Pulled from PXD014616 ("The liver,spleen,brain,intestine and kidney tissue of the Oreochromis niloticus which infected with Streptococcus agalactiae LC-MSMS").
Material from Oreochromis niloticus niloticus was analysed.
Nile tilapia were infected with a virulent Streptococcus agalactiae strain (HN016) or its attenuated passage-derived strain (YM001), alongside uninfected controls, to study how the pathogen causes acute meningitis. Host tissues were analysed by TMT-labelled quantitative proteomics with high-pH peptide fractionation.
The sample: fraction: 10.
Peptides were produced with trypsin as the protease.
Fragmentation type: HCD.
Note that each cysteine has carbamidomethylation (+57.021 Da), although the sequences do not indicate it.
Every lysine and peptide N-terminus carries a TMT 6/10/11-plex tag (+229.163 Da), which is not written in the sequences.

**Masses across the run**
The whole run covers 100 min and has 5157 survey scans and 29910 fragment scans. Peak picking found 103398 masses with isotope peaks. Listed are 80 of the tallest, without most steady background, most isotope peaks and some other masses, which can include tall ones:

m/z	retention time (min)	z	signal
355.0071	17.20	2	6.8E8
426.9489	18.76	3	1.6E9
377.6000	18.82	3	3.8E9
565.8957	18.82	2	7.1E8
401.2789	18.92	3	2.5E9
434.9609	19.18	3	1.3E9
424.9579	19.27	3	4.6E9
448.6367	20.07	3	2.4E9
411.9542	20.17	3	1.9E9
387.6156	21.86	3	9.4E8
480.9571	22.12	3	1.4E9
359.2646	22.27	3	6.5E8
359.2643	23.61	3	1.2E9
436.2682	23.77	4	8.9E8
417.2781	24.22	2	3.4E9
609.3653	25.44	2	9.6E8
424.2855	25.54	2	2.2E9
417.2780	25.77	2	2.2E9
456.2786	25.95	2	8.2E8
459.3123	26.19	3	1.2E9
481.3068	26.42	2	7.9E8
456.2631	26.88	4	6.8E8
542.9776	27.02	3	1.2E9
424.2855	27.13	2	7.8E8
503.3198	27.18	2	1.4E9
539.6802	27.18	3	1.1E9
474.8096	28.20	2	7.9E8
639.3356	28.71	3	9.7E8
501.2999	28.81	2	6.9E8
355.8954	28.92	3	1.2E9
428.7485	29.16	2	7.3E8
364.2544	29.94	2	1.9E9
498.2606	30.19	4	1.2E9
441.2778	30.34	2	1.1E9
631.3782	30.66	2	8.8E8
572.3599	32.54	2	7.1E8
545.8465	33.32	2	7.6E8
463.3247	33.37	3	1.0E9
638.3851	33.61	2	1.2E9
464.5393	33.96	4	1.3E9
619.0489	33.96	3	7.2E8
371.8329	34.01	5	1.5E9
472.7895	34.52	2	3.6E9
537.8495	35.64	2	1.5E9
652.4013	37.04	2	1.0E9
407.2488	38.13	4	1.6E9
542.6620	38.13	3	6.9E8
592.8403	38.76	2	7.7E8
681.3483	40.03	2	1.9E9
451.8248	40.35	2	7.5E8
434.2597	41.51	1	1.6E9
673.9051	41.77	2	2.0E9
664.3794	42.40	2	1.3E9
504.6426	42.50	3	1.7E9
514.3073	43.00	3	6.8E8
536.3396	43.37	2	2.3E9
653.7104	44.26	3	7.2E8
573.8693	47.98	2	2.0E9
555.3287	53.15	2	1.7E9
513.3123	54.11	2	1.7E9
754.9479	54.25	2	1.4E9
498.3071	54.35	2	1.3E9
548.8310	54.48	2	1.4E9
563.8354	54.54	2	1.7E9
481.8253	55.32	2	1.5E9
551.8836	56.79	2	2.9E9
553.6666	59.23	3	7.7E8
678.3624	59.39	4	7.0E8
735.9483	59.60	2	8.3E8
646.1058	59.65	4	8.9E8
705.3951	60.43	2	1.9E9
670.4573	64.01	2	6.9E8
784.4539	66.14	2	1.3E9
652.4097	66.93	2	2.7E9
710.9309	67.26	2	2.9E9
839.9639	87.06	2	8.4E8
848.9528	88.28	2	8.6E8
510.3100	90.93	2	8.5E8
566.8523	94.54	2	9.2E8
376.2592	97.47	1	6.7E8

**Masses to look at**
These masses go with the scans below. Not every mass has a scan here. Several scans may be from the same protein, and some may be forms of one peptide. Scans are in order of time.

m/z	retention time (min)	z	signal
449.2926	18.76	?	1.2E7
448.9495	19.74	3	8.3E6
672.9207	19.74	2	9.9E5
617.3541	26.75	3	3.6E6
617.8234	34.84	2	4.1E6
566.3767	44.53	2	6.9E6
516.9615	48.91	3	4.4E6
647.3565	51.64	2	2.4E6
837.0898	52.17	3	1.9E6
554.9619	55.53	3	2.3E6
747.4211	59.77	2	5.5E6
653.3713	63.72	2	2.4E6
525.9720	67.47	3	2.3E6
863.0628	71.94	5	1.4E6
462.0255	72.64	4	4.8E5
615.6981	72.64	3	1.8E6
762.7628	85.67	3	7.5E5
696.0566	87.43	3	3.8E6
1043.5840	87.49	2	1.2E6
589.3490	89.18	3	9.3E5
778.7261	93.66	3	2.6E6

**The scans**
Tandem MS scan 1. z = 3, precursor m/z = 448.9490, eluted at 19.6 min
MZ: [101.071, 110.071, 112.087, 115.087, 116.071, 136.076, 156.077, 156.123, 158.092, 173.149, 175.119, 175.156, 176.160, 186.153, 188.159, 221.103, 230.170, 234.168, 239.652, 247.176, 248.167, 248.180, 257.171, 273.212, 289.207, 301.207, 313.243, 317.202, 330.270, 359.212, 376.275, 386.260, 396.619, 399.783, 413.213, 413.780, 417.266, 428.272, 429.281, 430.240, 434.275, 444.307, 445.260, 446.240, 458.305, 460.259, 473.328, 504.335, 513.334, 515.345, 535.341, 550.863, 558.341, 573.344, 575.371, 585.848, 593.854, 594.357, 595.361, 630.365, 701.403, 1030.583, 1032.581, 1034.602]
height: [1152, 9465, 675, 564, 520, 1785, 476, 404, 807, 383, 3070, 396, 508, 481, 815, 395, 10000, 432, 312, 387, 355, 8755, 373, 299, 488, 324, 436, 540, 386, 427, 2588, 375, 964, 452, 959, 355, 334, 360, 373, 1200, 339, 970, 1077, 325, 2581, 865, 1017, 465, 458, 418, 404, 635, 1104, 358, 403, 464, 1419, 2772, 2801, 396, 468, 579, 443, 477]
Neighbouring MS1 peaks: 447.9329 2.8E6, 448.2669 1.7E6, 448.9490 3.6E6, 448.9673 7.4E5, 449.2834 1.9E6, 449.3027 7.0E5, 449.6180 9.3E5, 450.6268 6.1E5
What each peak is: cleaved tag 230.17, y1 175.12, b4^2 458.31, y4 430.24, Q immonium 101.07, b3 558.34, b2 445.26, y4-NH3 413.21, y1-NH3 158.09, R-NH3 immonium 112.09, b1 317.20, a1 289.21, b6^2 535.34, a2 417.27
Proposed peptide: SQLKPGTR [85%]

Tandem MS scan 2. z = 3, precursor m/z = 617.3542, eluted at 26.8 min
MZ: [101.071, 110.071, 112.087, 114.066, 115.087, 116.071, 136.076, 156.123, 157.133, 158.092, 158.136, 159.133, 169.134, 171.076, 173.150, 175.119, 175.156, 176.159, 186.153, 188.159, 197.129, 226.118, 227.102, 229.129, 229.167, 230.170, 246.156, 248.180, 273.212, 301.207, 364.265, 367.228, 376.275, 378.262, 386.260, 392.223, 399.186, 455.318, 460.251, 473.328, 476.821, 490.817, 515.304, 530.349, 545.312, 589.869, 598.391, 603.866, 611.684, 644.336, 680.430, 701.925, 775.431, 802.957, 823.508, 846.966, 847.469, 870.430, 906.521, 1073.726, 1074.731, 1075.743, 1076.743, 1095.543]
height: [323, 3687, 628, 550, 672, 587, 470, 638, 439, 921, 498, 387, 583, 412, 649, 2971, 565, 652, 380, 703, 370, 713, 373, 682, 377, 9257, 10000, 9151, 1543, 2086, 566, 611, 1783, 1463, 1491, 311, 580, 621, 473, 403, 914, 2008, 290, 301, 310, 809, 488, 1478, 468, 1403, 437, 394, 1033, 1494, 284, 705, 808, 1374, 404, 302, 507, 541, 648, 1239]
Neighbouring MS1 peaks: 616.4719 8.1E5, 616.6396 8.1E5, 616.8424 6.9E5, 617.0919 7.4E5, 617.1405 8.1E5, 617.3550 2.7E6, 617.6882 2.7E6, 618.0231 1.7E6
What each peak is: y2 246.16, cleaved tag 230.17, y1 175.12, b1 301.21, b5^2 490.82, a1 273.21, b11^2 802.96, b7^2 603.87, b3^2 378.26, y6 644.34, y8 870.43, y10 1095.54, y12^2 775.43, y1-NH3 158.09, y2-NH3 229.13, R-NH3 immonium 112.09, internal-PVSD 399.19, parent-NH3^3 611.68, internal-PKPQ 680.43, internal-PKPQPE 906.52, b9^2 701.93, Q immonium 101.07
Proposed peptide: APKPQPEPVSDAR [99%]

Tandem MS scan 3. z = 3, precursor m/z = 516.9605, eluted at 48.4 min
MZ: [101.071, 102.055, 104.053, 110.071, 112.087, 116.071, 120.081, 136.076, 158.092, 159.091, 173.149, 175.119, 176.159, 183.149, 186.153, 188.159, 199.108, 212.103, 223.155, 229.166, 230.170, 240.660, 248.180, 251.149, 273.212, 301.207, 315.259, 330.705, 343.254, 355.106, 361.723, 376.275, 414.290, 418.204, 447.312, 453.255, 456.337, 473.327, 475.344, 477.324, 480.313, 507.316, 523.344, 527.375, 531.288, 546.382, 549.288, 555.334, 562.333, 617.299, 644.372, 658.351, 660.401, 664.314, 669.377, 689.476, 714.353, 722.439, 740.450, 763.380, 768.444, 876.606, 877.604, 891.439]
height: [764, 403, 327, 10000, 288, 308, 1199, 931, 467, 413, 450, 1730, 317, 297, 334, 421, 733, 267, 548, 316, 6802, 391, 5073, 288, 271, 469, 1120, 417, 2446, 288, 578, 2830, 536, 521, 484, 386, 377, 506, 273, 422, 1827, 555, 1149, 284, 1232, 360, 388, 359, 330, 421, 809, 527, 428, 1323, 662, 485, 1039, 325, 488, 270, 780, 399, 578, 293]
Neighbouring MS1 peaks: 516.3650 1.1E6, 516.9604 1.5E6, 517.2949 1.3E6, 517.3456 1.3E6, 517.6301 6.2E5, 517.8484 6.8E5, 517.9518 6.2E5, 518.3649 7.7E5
What each peak is: H immonium 110.07, cleaved tag 230.17, b1 343.25, y1 175.12, y5 531.29, a1 315.26, y6 644.37, b6 768.44, b5 669.38, y4 418.20, a6 740.45, y1-NH3 158.09, E immonium 102.06, b7^2 453.26, b3 555.33, R-NH3 immonium 112.09
Proposed peptide: IPDGGVHIIGGER [90%]; alternatively IHIELPNEQAR [10%]
Another sequence also explains some of the peaks.

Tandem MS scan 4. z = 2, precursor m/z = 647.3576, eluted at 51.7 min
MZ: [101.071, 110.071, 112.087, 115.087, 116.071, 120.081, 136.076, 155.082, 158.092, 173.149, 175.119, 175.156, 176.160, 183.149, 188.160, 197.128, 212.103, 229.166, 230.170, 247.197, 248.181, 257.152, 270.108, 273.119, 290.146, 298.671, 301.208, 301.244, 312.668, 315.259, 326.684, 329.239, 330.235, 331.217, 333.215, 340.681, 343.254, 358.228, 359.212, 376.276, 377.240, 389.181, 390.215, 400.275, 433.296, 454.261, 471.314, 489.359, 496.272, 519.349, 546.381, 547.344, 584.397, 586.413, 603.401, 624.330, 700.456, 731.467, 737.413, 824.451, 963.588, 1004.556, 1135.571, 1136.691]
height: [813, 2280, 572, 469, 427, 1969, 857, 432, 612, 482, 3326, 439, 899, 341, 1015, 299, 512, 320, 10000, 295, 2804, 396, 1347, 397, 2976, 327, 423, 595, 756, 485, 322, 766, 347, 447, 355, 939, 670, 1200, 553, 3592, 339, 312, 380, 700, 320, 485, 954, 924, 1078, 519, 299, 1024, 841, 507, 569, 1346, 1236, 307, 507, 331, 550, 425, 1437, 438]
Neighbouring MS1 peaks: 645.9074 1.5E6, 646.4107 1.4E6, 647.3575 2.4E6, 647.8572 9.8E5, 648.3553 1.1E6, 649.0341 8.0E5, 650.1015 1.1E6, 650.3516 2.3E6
What each peak is: cleaved tag 230.17, y1 175.12, y2 290.15, F immonium 120.08, b1 358.23, b2 471.31, b3 584.40, Q immonium 101.07, y1-NH3 158.09, R-NH3 immonium 112.09, b7 1004.56, y2-NH3 273.12, a1 330.24, b4 731.47
Proposed peptide: QILFSADDR [90%]

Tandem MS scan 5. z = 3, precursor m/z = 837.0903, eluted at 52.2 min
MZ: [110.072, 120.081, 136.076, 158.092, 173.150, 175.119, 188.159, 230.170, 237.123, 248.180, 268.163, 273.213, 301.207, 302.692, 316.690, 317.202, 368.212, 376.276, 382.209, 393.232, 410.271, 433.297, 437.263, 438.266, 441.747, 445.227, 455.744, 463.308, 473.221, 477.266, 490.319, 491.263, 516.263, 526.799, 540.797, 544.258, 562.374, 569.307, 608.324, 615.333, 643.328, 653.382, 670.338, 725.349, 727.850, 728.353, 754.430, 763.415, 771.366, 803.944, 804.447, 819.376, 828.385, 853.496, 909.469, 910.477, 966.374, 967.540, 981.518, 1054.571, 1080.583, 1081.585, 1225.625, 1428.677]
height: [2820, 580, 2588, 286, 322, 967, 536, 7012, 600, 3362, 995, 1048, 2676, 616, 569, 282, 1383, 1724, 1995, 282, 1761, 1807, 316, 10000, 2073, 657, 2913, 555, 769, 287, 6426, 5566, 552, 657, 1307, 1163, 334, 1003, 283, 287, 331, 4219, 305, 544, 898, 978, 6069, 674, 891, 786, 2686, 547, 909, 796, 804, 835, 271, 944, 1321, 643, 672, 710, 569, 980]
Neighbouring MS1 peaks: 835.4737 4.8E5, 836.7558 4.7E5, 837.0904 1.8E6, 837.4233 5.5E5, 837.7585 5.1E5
What each peak is: b2 438.27, cleaved tag 230.17, y3 490.32, y5 754.43, b7^2 491.26, y4 653.38, b6^2 455.74, H immonium 110.07, b1 301.21, Y immonium 136.08, b5^2 382.21, y2 433.30, a2 410.27, y1 376.28, b7 981.52, b8^2 540.80, internal-PPMFA 544.26, a1 273.21, b9^2 569.31, b3^2 268.16, y12 1428.68, b12^2 M+1 728.35, y7 967.54, b14^2 828.39, b12^2 727.85, b13^2 771.37, b6 910.48, y6 853.50, internal-PPMF 473.22, b8 M+1 1081.59, b5 763.42, b8 1080.58, y8 1054.57, F immonium 120.08, b4^2 316.69, b14-H2O^2 819.38, internal-PPMFAV 643.33, b11^2 670.34
Proposed peptide: AHPPMFAVGSDDSNVTYGGK at M+1 [99%]

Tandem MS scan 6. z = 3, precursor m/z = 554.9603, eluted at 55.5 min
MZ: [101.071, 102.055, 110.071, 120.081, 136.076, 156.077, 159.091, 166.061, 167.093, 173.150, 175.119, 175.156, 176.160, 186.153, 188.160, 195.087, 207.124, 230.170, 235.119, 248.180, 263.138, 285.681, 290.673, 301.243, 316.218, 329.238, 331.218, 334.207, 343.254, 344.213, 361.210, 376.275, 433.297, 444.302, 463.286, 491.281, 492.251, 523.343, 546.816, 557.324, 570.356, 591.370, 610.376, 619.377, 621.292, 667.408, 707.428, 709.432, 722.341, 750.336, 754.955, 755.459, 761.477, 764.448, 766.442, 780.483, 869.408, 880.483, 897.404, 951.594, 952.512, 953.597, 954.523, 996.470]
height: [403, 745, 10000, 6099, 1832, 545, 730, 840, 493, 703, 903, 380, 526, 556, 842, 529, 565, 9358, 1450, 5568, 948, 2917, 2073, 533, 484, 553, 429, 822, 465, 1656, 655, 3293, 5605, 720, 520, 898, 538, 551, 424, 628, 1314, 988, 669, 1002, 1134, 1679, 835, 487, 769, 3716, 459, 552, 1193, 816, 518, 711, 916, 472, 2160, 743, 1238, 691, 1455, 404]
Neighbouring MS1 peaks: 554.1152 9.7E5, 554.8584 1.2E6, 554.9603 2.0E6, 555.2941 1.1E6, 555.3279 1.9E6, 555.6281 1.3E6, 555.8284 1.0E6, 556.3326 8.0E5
What each peak is: H immonium 110.07, cleaved tag 230.17, F immonium 120.08, y2 433.30, b4 750.34, y1 376.28, y3^2 285.68, b5 897.40, y4 667.41, internal-PH 235.12, y3 570.36, b3 621.29, a5 869.41, y4^2 334.21, a4 722.34, E immonium 102.06, b1 361.21, internal-PH-CO 207.12, b2 492.25, internal-HG 195.09, internal-HG-CO 167.09, b6 996.47
Proposed peptide: MMEEFVPHGK [99%]

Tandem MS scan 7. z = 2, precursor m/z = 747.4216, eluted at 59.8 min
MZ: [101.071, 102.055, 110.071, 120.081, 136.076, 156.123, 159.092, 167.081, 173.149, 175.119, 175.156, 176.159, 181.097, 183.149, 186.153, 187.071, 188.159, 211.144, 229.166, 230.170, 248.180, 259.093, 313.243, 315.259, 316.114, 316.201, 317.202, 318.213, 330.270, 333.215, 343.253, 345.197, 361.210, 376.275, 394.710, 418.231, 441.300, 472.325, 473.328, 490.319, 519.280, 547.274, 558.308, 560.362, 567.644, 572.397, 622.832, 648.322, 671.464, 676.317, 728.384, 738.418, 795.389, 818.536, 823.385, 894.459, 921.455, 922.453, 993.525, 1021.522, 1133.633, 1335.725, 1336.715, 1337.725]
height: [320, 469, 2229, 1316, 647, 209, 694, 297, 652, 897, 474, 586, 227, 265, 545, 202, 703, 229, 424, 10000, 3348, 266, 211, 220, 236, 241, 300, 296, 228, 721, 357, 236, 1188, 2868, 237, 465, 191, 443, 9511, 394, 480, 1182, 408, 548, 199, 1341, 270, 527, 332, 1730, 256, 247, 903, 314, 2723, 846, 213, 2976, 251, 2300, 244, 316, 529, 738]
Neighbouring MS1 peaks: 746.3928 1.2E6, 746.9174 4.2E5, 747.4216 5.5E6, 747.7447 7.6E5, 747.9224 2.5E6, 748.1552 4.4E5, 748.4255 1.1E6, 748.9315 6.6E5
What each peak is: cleaved tag 230.17, y2 473.33, b6 922.45, y1 376.28, b5 823.39, b7 1021.52, b4 676.32, y3 572.40, F immonium 120.08, b1 361.21, b3 547.27, a5 795.39, a6 894.46, a1 333.22, a4 648.32, a3 519.28, E immonium 102.06, b2 418.23, y4 671.46, y5 818.54, internal-EE 259.09, a7 993.53, parent-H2O^2 738.42, y8 1133.63, internal-GEE 316.11, internal-GE 187.07
Proposed peptide: MGEEFVVPK [99%]

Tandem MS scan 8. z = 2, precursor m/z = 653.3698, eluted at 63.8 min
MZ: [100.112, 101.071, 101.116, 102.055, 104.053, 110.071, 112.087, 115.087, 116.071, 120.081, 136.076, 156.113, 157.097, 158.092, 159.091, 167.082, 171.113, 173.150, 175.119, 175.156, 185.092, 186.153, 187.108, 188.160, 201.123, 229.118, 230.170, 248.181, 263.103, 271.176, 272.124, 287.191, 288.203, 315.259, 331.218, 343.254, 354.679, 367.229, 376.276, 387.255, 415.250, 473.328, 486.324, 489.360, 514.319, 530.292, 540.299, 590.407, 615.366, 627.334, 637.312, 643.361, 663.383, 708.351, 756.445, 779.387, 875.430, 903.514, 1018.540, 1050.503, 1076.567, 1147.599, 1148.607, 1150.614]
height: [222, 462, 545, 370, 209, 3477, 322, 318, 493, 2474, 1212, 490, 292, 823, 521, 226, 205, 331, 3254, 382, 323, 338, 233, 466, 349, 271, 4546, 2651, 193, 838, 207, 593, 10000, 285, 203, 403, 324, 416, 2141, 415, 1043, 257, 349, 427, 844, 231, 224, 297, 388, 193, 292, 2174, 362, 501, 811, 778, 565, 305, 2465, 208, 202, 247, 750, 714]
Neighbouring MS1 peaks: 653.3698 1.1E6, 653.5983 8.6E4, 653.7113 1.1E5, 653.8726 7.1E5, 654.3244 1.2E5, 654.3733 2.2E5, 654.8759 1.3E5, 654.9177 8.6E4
What each peak is: y2 288.20, cleaved tag 230.17, y1 175.12, F immonium 120.08, b7 1018.54, b4 643.36, b2 415.25, b3 514.32, y2-NH3 271.18, y1-NH3 158.09, b5 756.45, b1 287.19, Q immonium 101.07, a2 387.26, a4 615.37, E immonium 102.06, y5 663.38, internal-VE-CO 201.12, a3 486.32, R-NH3 immonium 112.09, b6 903.51, internal-VE 229.12, internal-FD 263.10
Proposed peptide: GQVEIFDLR [99%]

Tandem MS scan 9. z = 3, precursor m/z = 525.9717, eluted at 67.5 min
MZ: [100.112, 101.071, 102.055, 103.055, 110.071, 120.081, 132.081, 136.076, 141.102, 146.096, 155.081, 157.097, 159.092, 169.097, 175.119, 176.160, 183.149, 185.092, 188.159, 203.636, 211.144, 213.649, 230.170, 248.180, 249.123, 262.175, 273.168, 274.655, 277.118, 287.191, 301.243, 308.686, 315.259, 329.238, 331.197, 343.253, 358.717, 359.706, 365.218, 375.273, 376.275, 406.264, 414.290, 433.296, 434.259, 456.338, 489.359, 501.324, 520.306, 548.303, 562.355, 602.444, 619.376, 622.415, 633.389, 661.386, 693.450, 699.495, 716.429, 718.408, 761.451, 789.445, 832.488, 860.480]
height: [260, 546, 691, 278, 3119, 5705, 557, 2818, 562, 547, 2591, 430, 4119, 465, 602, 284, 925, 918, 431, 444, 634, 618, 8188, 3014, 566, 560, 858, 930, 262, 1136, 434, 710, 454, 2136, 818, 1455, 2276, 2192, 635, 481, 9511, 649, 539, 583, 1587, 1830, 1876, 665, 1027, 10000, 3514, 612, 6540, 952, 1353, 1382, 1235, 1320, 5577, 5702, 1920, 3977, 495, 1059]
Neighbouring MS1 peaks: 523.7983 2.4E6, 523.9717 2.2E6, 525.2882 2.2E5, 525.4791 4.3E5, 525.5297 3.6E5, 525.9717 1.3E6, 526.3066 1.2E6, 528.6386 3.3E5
What each peak is: b3 548.30, y1 376.28, cleaved tag 230.17, y3 619.38, F immonium 120.08, b5 718.41, y4 716.43, W immonium 159.09, b6 789.45, y2 562.36, internal-PG 155.08, y4^2 358.72, a6 761.45, b2 434.26, b4 661.39, a4 633.39, b1 287.19, b7 860.48, y2-NH3^2 273.17, a2 406.26, internal-AP-CO 141.10, a7 832.49, internal-AP 169.10
Proposed peptide: GFNIGAAPGWK [99%]

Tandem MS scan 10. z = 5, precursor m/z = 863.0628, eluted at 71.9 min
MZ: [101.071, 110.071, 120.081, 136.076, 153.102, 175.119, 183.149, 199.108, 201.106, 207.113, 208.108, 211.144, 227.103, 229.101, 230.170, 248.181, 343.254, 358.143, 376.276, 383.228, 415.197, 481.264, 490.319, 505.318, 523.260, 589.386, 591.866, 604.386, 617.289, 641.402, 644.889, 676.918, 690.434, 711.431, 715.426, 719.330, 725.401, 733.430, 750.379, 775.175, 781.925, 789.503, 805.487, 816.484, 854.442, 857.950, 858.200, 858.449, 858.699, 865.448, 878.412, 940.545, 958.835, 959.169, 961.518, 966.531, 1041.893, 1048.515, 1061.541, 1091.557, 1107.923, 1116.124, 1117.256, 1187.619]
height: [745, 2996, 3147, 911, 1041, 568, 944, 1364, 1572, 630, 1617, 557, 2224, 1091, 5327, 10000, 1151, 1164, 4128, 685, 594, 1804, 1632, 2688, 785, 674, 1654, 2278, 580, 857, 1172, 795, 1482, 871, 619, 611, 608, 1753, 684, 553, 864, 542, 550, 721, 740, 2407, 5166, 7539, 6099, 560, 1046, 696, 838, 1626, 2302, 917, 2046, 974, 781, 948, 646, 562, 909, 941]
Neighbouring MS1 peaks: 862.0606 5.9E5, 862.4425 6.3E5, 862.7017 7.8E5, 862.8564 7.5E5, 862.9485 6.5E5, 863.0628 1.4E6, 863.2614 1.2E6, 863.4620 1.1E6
What each peak is: cleaved tag 230.17, y1 376.28, F immonium 120.08, H immonium 110.07, y2 505.32, y6 961.52, y3 604.39, b24^3 1041.89, y6^2 481.26, y4 733.43, b8^2 644.89, internal-EPM 358.14, y8 1187.62, b22^3 966.53, b26^3 1117.26, Q immonium 101.07, b11^2 816.48, b13^2 940.55, b16^2 1116.12
Proposed peptide: GLMLASEKPFVFTHVDGRPVEQPEPEPMEVEK at M+1 [90%]

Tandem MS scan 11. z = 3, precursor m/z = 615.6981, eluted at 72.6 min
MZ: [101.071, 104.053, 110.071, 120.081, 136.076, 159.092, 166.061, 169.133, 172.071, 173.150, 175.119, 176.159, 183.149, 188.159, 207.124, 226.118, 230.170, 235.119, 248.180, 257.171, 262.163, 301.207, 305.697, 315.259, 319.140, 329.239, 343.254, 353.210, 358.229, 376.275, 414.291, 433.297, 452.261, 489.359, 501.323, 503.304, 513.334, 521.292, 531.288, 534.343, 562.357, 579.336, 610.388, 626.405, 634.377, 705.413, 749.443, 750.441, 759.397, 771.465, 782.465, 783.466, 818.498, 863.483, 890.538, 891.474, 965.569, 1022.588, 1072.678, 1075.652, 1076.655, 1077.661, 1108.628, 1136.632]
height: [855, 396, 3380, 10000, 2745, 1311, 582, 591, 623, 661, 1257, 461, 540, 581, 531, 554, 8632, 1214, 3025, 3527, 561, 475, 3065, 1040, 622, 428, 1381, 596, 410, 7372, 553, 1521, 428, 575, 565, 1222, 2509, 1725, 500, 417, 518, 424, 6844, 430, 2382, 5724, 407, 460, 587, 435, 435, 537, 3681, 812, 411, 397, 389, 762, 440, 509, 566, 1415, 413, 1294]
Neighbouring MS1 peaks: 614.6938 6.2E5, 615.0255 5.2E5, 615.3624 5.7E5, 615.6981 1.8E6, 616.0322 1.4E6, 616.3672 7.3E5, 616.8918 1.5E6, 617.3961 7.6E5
What each peak is: F immonium 120.08, cleaved tag 230.17, y1 376.28, y3 610.39, b5 705.41, b6 818.50, y2^2 257.17, H immonium 110.07, y3^2 305.70, Y immonium 136.08, y2 513.33, b4 634.38, b3 521.29, b9 1136.63, internal-PH 235.12, b8 1022.59, internal-GN 172.07, internal-FGN 319.14, internal-PH-CO 207.12, b1 301.21, a9 1108.63, b2 358.23, b7 965.57
Proposed peptide: AGYLALFGNVPHK [99%]
Another precursor seems to contribute: TTFLGNPVTFTGK, 3+, precursor 614.36. Ions: y2 433.30, y3 534.34, b3 579.34, b5 749.44, y5 782.47, b6 863.48

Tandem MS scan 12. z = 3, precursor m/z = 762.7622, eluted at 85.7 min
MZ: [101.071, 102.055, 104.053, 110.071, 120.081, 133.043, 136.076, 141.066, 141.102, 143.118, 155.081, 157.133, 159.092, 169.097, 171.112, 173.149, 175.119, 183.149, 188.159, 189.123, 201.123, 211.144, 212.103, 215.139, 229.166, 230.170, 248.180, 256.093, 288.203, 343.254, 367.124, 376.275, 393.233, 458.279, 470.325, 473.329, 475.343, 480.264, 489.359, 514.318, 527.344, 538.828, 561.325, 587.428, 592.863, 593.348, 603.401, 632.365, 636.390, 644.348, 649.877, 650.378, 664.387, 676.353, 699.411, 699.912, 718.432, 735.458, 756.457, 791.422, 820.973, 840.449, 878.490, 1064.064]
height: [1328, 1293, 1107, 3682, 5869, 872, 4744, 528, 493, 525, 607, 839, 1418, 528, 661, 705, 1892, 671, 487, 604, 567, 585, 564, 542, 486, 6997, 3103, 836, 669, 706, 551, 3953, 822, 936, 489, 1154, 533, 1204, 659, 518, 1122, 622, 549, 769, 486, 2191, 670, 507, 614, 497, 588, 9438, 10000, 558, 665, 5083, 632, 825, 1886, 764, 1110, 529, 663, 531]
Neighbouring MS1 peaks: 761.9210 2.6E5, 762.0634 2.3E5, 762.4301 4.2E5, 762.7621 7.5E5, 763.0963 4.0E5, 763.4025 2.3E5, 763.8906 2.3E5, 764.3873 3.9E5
What each peak is: none made
Proposed peptide: not identified

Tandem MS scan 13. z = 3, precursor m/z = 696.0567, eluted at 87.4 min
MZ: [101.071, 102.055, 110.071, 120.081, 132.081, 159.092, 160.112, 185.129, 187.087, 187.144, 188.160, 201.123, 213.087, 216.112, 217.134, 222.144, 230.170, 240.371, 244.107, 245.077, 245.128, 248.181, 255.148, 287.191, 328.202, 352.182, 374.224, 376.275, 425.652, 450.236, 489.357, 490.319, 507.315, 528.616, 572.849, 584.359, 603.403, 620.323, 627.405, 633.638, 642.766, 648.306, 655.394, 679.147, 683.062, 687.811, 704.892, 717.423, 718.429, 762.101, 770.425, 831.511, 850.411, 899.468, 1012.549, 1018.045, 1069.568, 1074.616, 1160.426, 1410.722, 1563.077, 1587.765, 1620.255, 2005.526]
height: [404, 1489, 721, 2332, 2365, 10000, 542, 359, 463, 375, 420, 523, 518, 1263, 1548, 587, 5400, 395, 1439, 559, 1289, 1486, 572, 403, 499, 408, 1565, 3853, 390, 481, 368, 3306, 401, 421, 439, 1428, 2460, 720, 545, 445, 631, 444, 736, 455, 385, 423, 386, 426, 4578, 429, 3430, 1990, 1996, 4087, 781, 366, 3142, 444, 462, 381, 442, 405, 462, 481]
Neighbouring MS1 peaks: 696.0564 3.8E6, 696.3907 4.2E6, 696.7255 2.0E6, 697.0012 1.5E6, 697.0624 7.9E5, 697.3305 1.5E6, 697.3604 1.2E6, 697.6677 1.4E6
What each peak is: W immonium 159.09, cleaved tag 230.17, y4 718.43, b7 899.47, y1 376.28, b6 770.43, y2 490.32, b9 1069.57, y3 603.40, y5 831.51, b2 374.22, E immonium 102.06, internal-GW 244.11, b4 584.36, internal-GW-CO 216.11, b8 1012.55, b5 655.39, internal-DE 245.08, a5 627.41, y7 1074.62, b1 287.19, internal-LA 185.13
Proposed peptide: GSPLADEIGWLDLNK [99%]

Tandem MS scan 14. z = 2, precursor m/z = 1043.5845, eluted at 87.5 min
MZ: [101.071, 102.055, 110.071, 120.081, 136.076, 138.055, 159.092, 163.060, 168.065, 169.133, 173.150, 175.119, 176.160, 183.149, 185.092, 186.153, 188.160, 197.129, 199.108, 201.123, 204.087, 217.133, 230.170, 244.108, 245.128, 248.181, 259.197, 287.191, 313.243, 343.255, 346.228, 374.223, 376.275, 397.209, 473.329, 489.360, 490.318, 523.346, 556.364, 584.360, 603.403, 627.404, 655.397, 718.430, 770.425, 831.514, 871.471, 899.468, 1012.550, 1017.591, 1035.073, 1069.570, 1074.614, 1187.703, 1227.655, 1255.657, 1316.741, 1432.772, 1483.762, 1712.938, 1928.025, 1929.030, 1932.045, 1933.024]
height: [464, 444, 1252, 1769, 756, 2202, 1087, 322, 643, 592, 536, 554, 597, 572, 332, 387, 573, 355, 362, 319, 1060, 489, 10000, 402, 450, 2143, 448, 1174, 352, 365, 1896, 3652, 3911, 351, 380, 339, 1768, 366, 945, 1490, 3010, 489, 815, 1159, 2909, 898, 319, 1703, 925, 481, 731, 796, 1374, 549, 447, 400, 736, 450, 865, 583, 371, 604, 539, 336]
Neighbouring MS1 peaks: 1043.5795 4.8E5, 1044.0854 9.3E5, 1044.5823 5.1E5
Same neutral mass as scan 13, at another charge and at about the same time. Recurring here: that scan's b8, b9, y1, y2, y3, y4, y5 and y7.
What each peak is: cleaved tag 230.17, y1 376.28, b2 374.22, y3 603.40, b6 770.43, a2 346.23, y2 490.32, b7 899.47, b4 584.36, y7 1074.61, b1 287.19, y4 718.43, W immonium 159.09, a4 556.36, b8 1012.55, y5 831.51, b12 1483.76, b5 655.40, b9 1069.57, y9 1316.74, parent-NH3^2 1035.07, y13 1712.94, y8 1187.70, a5 627.40, y6 1017.59, a1 259.20, a10 1227.66, E immonium 102.06, internal-GW 244.11, b10 1255.66, internal-PLAD 397.21, internal-SP 185.09, a7 871.47
Proposed peptide: GSPLADEIGWLDLNK [99%]

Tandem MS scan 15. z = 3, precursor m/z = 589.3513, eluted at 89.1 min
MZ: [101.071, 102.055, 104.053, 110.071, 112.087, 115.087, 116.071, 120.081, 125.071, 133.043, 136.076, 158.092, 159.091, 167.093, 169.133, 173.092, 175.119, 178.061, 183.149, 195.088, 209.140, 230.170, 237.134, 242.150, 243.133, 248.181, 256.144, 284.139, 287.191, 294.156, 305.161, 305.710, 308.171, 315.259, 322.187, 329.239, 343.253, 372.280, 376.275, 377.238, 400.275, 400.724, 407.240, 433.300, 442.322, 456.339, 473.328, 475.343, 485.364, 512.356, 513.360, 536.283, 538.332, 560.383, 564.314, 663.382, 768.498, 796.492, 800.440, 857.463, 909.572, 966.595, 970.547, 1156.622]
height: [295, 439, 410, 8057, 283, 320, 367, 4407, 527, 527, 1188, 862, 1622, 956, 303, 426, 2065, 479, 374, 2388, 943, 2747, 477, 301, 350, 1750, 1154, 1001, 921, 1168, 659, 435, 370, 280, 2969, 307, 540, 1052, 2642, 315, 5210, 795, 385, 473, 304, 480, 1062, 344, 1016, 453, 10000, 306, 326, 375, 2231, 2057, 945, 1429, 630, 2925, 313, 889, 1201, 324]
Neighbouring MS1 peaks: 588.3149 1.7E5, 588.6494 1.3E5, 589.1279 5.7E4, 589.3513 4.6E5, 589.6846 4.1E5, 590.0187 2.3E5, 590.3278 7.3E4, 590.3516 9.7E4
What each peak is: b3 513.36, H immonium 110.07, b2 400.28, F immonium 120.08, y2 322.19, y7 857.46, cleaved tag 230.17, internal-GH 195.09, y4 564.31, y1 175.12, y5 663.38, W immonium 159.09, b5 796.49, y8 970.55, internal-GHV 294.16, internal-PW-CO 256.14, a2 372.28, a3 485.36, internal-PW 284.14, internal-GH-CO 167.09, a5 768.50, internal-HV-CO 209.14, b1 287.19, b7 966.60, y1-NH3 158.09, y6^2 400.72, y2-NH3 305.16, y6 800.44, internal-HV 237.13, E immonium 102.06, internal-LGHV 407.24, internal-LGH 308.17, internal-LE 243.13, y9 1156.62, b6 909.57, R-NH3 immonium 112.09
Proposed peptide: GLIPWLGHVLEFR [99%]

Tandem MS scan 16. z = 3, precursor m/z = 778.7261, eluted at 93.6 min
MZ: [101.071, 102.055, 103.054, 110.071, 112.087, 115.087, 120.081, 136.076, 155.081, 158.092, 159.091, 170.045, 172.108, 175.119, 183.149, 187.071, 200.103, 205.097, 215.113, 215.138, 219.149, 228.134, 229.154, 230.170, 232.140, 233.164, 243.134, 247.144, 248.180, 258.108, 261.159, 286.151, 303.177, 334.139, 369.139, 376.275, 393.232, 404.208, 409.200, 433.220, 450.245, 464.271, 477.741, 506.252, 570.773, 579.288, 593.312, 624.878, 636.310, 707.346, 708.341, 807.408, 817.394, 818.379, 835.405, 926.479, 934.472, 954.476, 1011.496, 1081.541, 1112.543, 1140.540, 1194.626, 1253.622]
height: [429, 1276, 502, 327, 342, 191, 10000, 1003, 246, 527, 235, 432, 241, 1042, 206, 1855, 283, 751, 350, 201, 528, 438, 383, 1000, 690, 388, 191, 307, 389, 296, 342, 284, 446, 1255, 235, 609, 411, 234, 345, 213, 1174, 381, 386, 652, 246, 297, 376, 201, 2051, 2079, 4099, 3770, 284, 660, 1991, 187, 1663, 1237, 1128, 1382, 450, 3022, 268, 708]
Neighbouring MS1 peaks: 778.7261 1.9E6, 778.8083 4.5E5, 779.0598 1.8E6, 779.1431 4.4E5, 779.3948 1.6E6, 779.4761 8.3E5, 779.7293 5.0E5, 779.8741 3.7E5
What each peak is: F immonium 120.08, b4 708.34, b5 807.41, b8 1140.54, y7 707.35, y6 636.31, y8 835.41, internal-GE 187.07, y9 934.47, y10 1081.54, E immonium 102.06, internal-FGE 334.14, b6 954.48, y4 450.25, b7 1011.50, y1 175.12, Y immonium 136.08, cleaved tag 230.17, internal-FG 205.10, b9 1253.62, y2 232.14, y8-NH3 818.38, internal-VF-CO 219.15, y1-NH3 158.09, a8 1112.54, y3 303.18, internal-VQ 228.13, Q immonium 101.07, b1 393.23, internal-LF-CO 233.16, b2 464.27, b3 593.31, y2-NH3 215.11, y8-H2O^2 409.20, R-NH3 immonium 112.09, internal-LF 261.16, internal-VF 247.14, y5 579.29, internal-AGE 258.11, y8-H2O 817.39, y3-NH3 286.15, internal-QA 200.10, y11 1194.63, internal-QA-CO 172.11, y4-NH3 433.22, internal-EL-CO 215.14, internal-EL 243.13, a6 926.48
Proposed peptide: YAEDVFGELFVQAGEFAGR [99%]

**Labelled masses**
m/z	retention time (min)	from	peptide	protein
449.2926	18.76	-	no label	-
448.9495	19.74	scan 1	SQLKPGTR	PSMC6
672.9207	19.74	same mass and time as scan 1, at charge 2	SQLKPGTR	PSMC6
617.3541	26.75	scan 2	APKPQPEPVSDAR	WASF2
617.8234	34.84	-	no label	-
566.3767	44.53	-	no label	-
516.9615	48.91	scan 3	IPDGGVHIIGGER	-
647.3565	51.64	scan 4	QILFSADDR	ALDOC
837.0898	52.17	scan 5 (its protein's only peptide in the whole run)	AHPPMFAVGSDDSNVTYGGK at M+1	SEH1L (rests on one peptide)
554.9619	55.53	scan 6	MMEEFVPHGK	NCKAP1
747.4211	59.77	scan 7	MGEEFVVPK	WASF2
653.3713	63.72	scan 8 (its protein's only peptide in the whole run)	GQVEIFDLR	GRWD1 (rests on one peptide)
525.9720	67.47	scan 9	GFNIGAAPGWK	GLA
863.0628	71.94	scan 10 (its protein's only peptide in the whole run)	GLMLASEKPFVFTHVDGRPVEQPEPEPMEVEK at M+1	NUDCD1 (rests on one peptide)
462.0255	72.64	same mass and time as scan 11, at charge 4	AGYLALFGNVPHK	CYP8B1
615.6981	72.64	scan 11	AGYLALFGNVPHK	CYP8B1
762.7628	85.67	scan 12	no label	-
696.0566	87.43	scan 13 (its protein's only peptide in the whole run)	GSPLADEIGWLDLNK	SQOR (rests on one peptide)
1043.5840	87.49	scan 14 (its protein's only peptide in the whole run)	GSPLADEIGWLDLNK	SQOR (rests on one peptide)
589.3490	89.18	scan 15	GLIPWLGHVLEFR	CYP8B1
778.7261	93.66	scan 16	YAEDVFGELFVQAGEFAGR	WASF2

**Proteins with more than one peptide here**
- Scans 2, 7 and 16: 3 peptides of Wiskott-Aldrich syndrome protein family member (WASF2, I3J1P8). These scans cover residues 47-65, 209-217 and 408-420 of its 496 residues.
- Scans 11 and 15: 2 peptides of Cytochrome P450 family 8 subfamily B member 1 (CYP8B1, A0A669BCE5). These scans cover residues 48-60 and 190-202 of its 521 residues.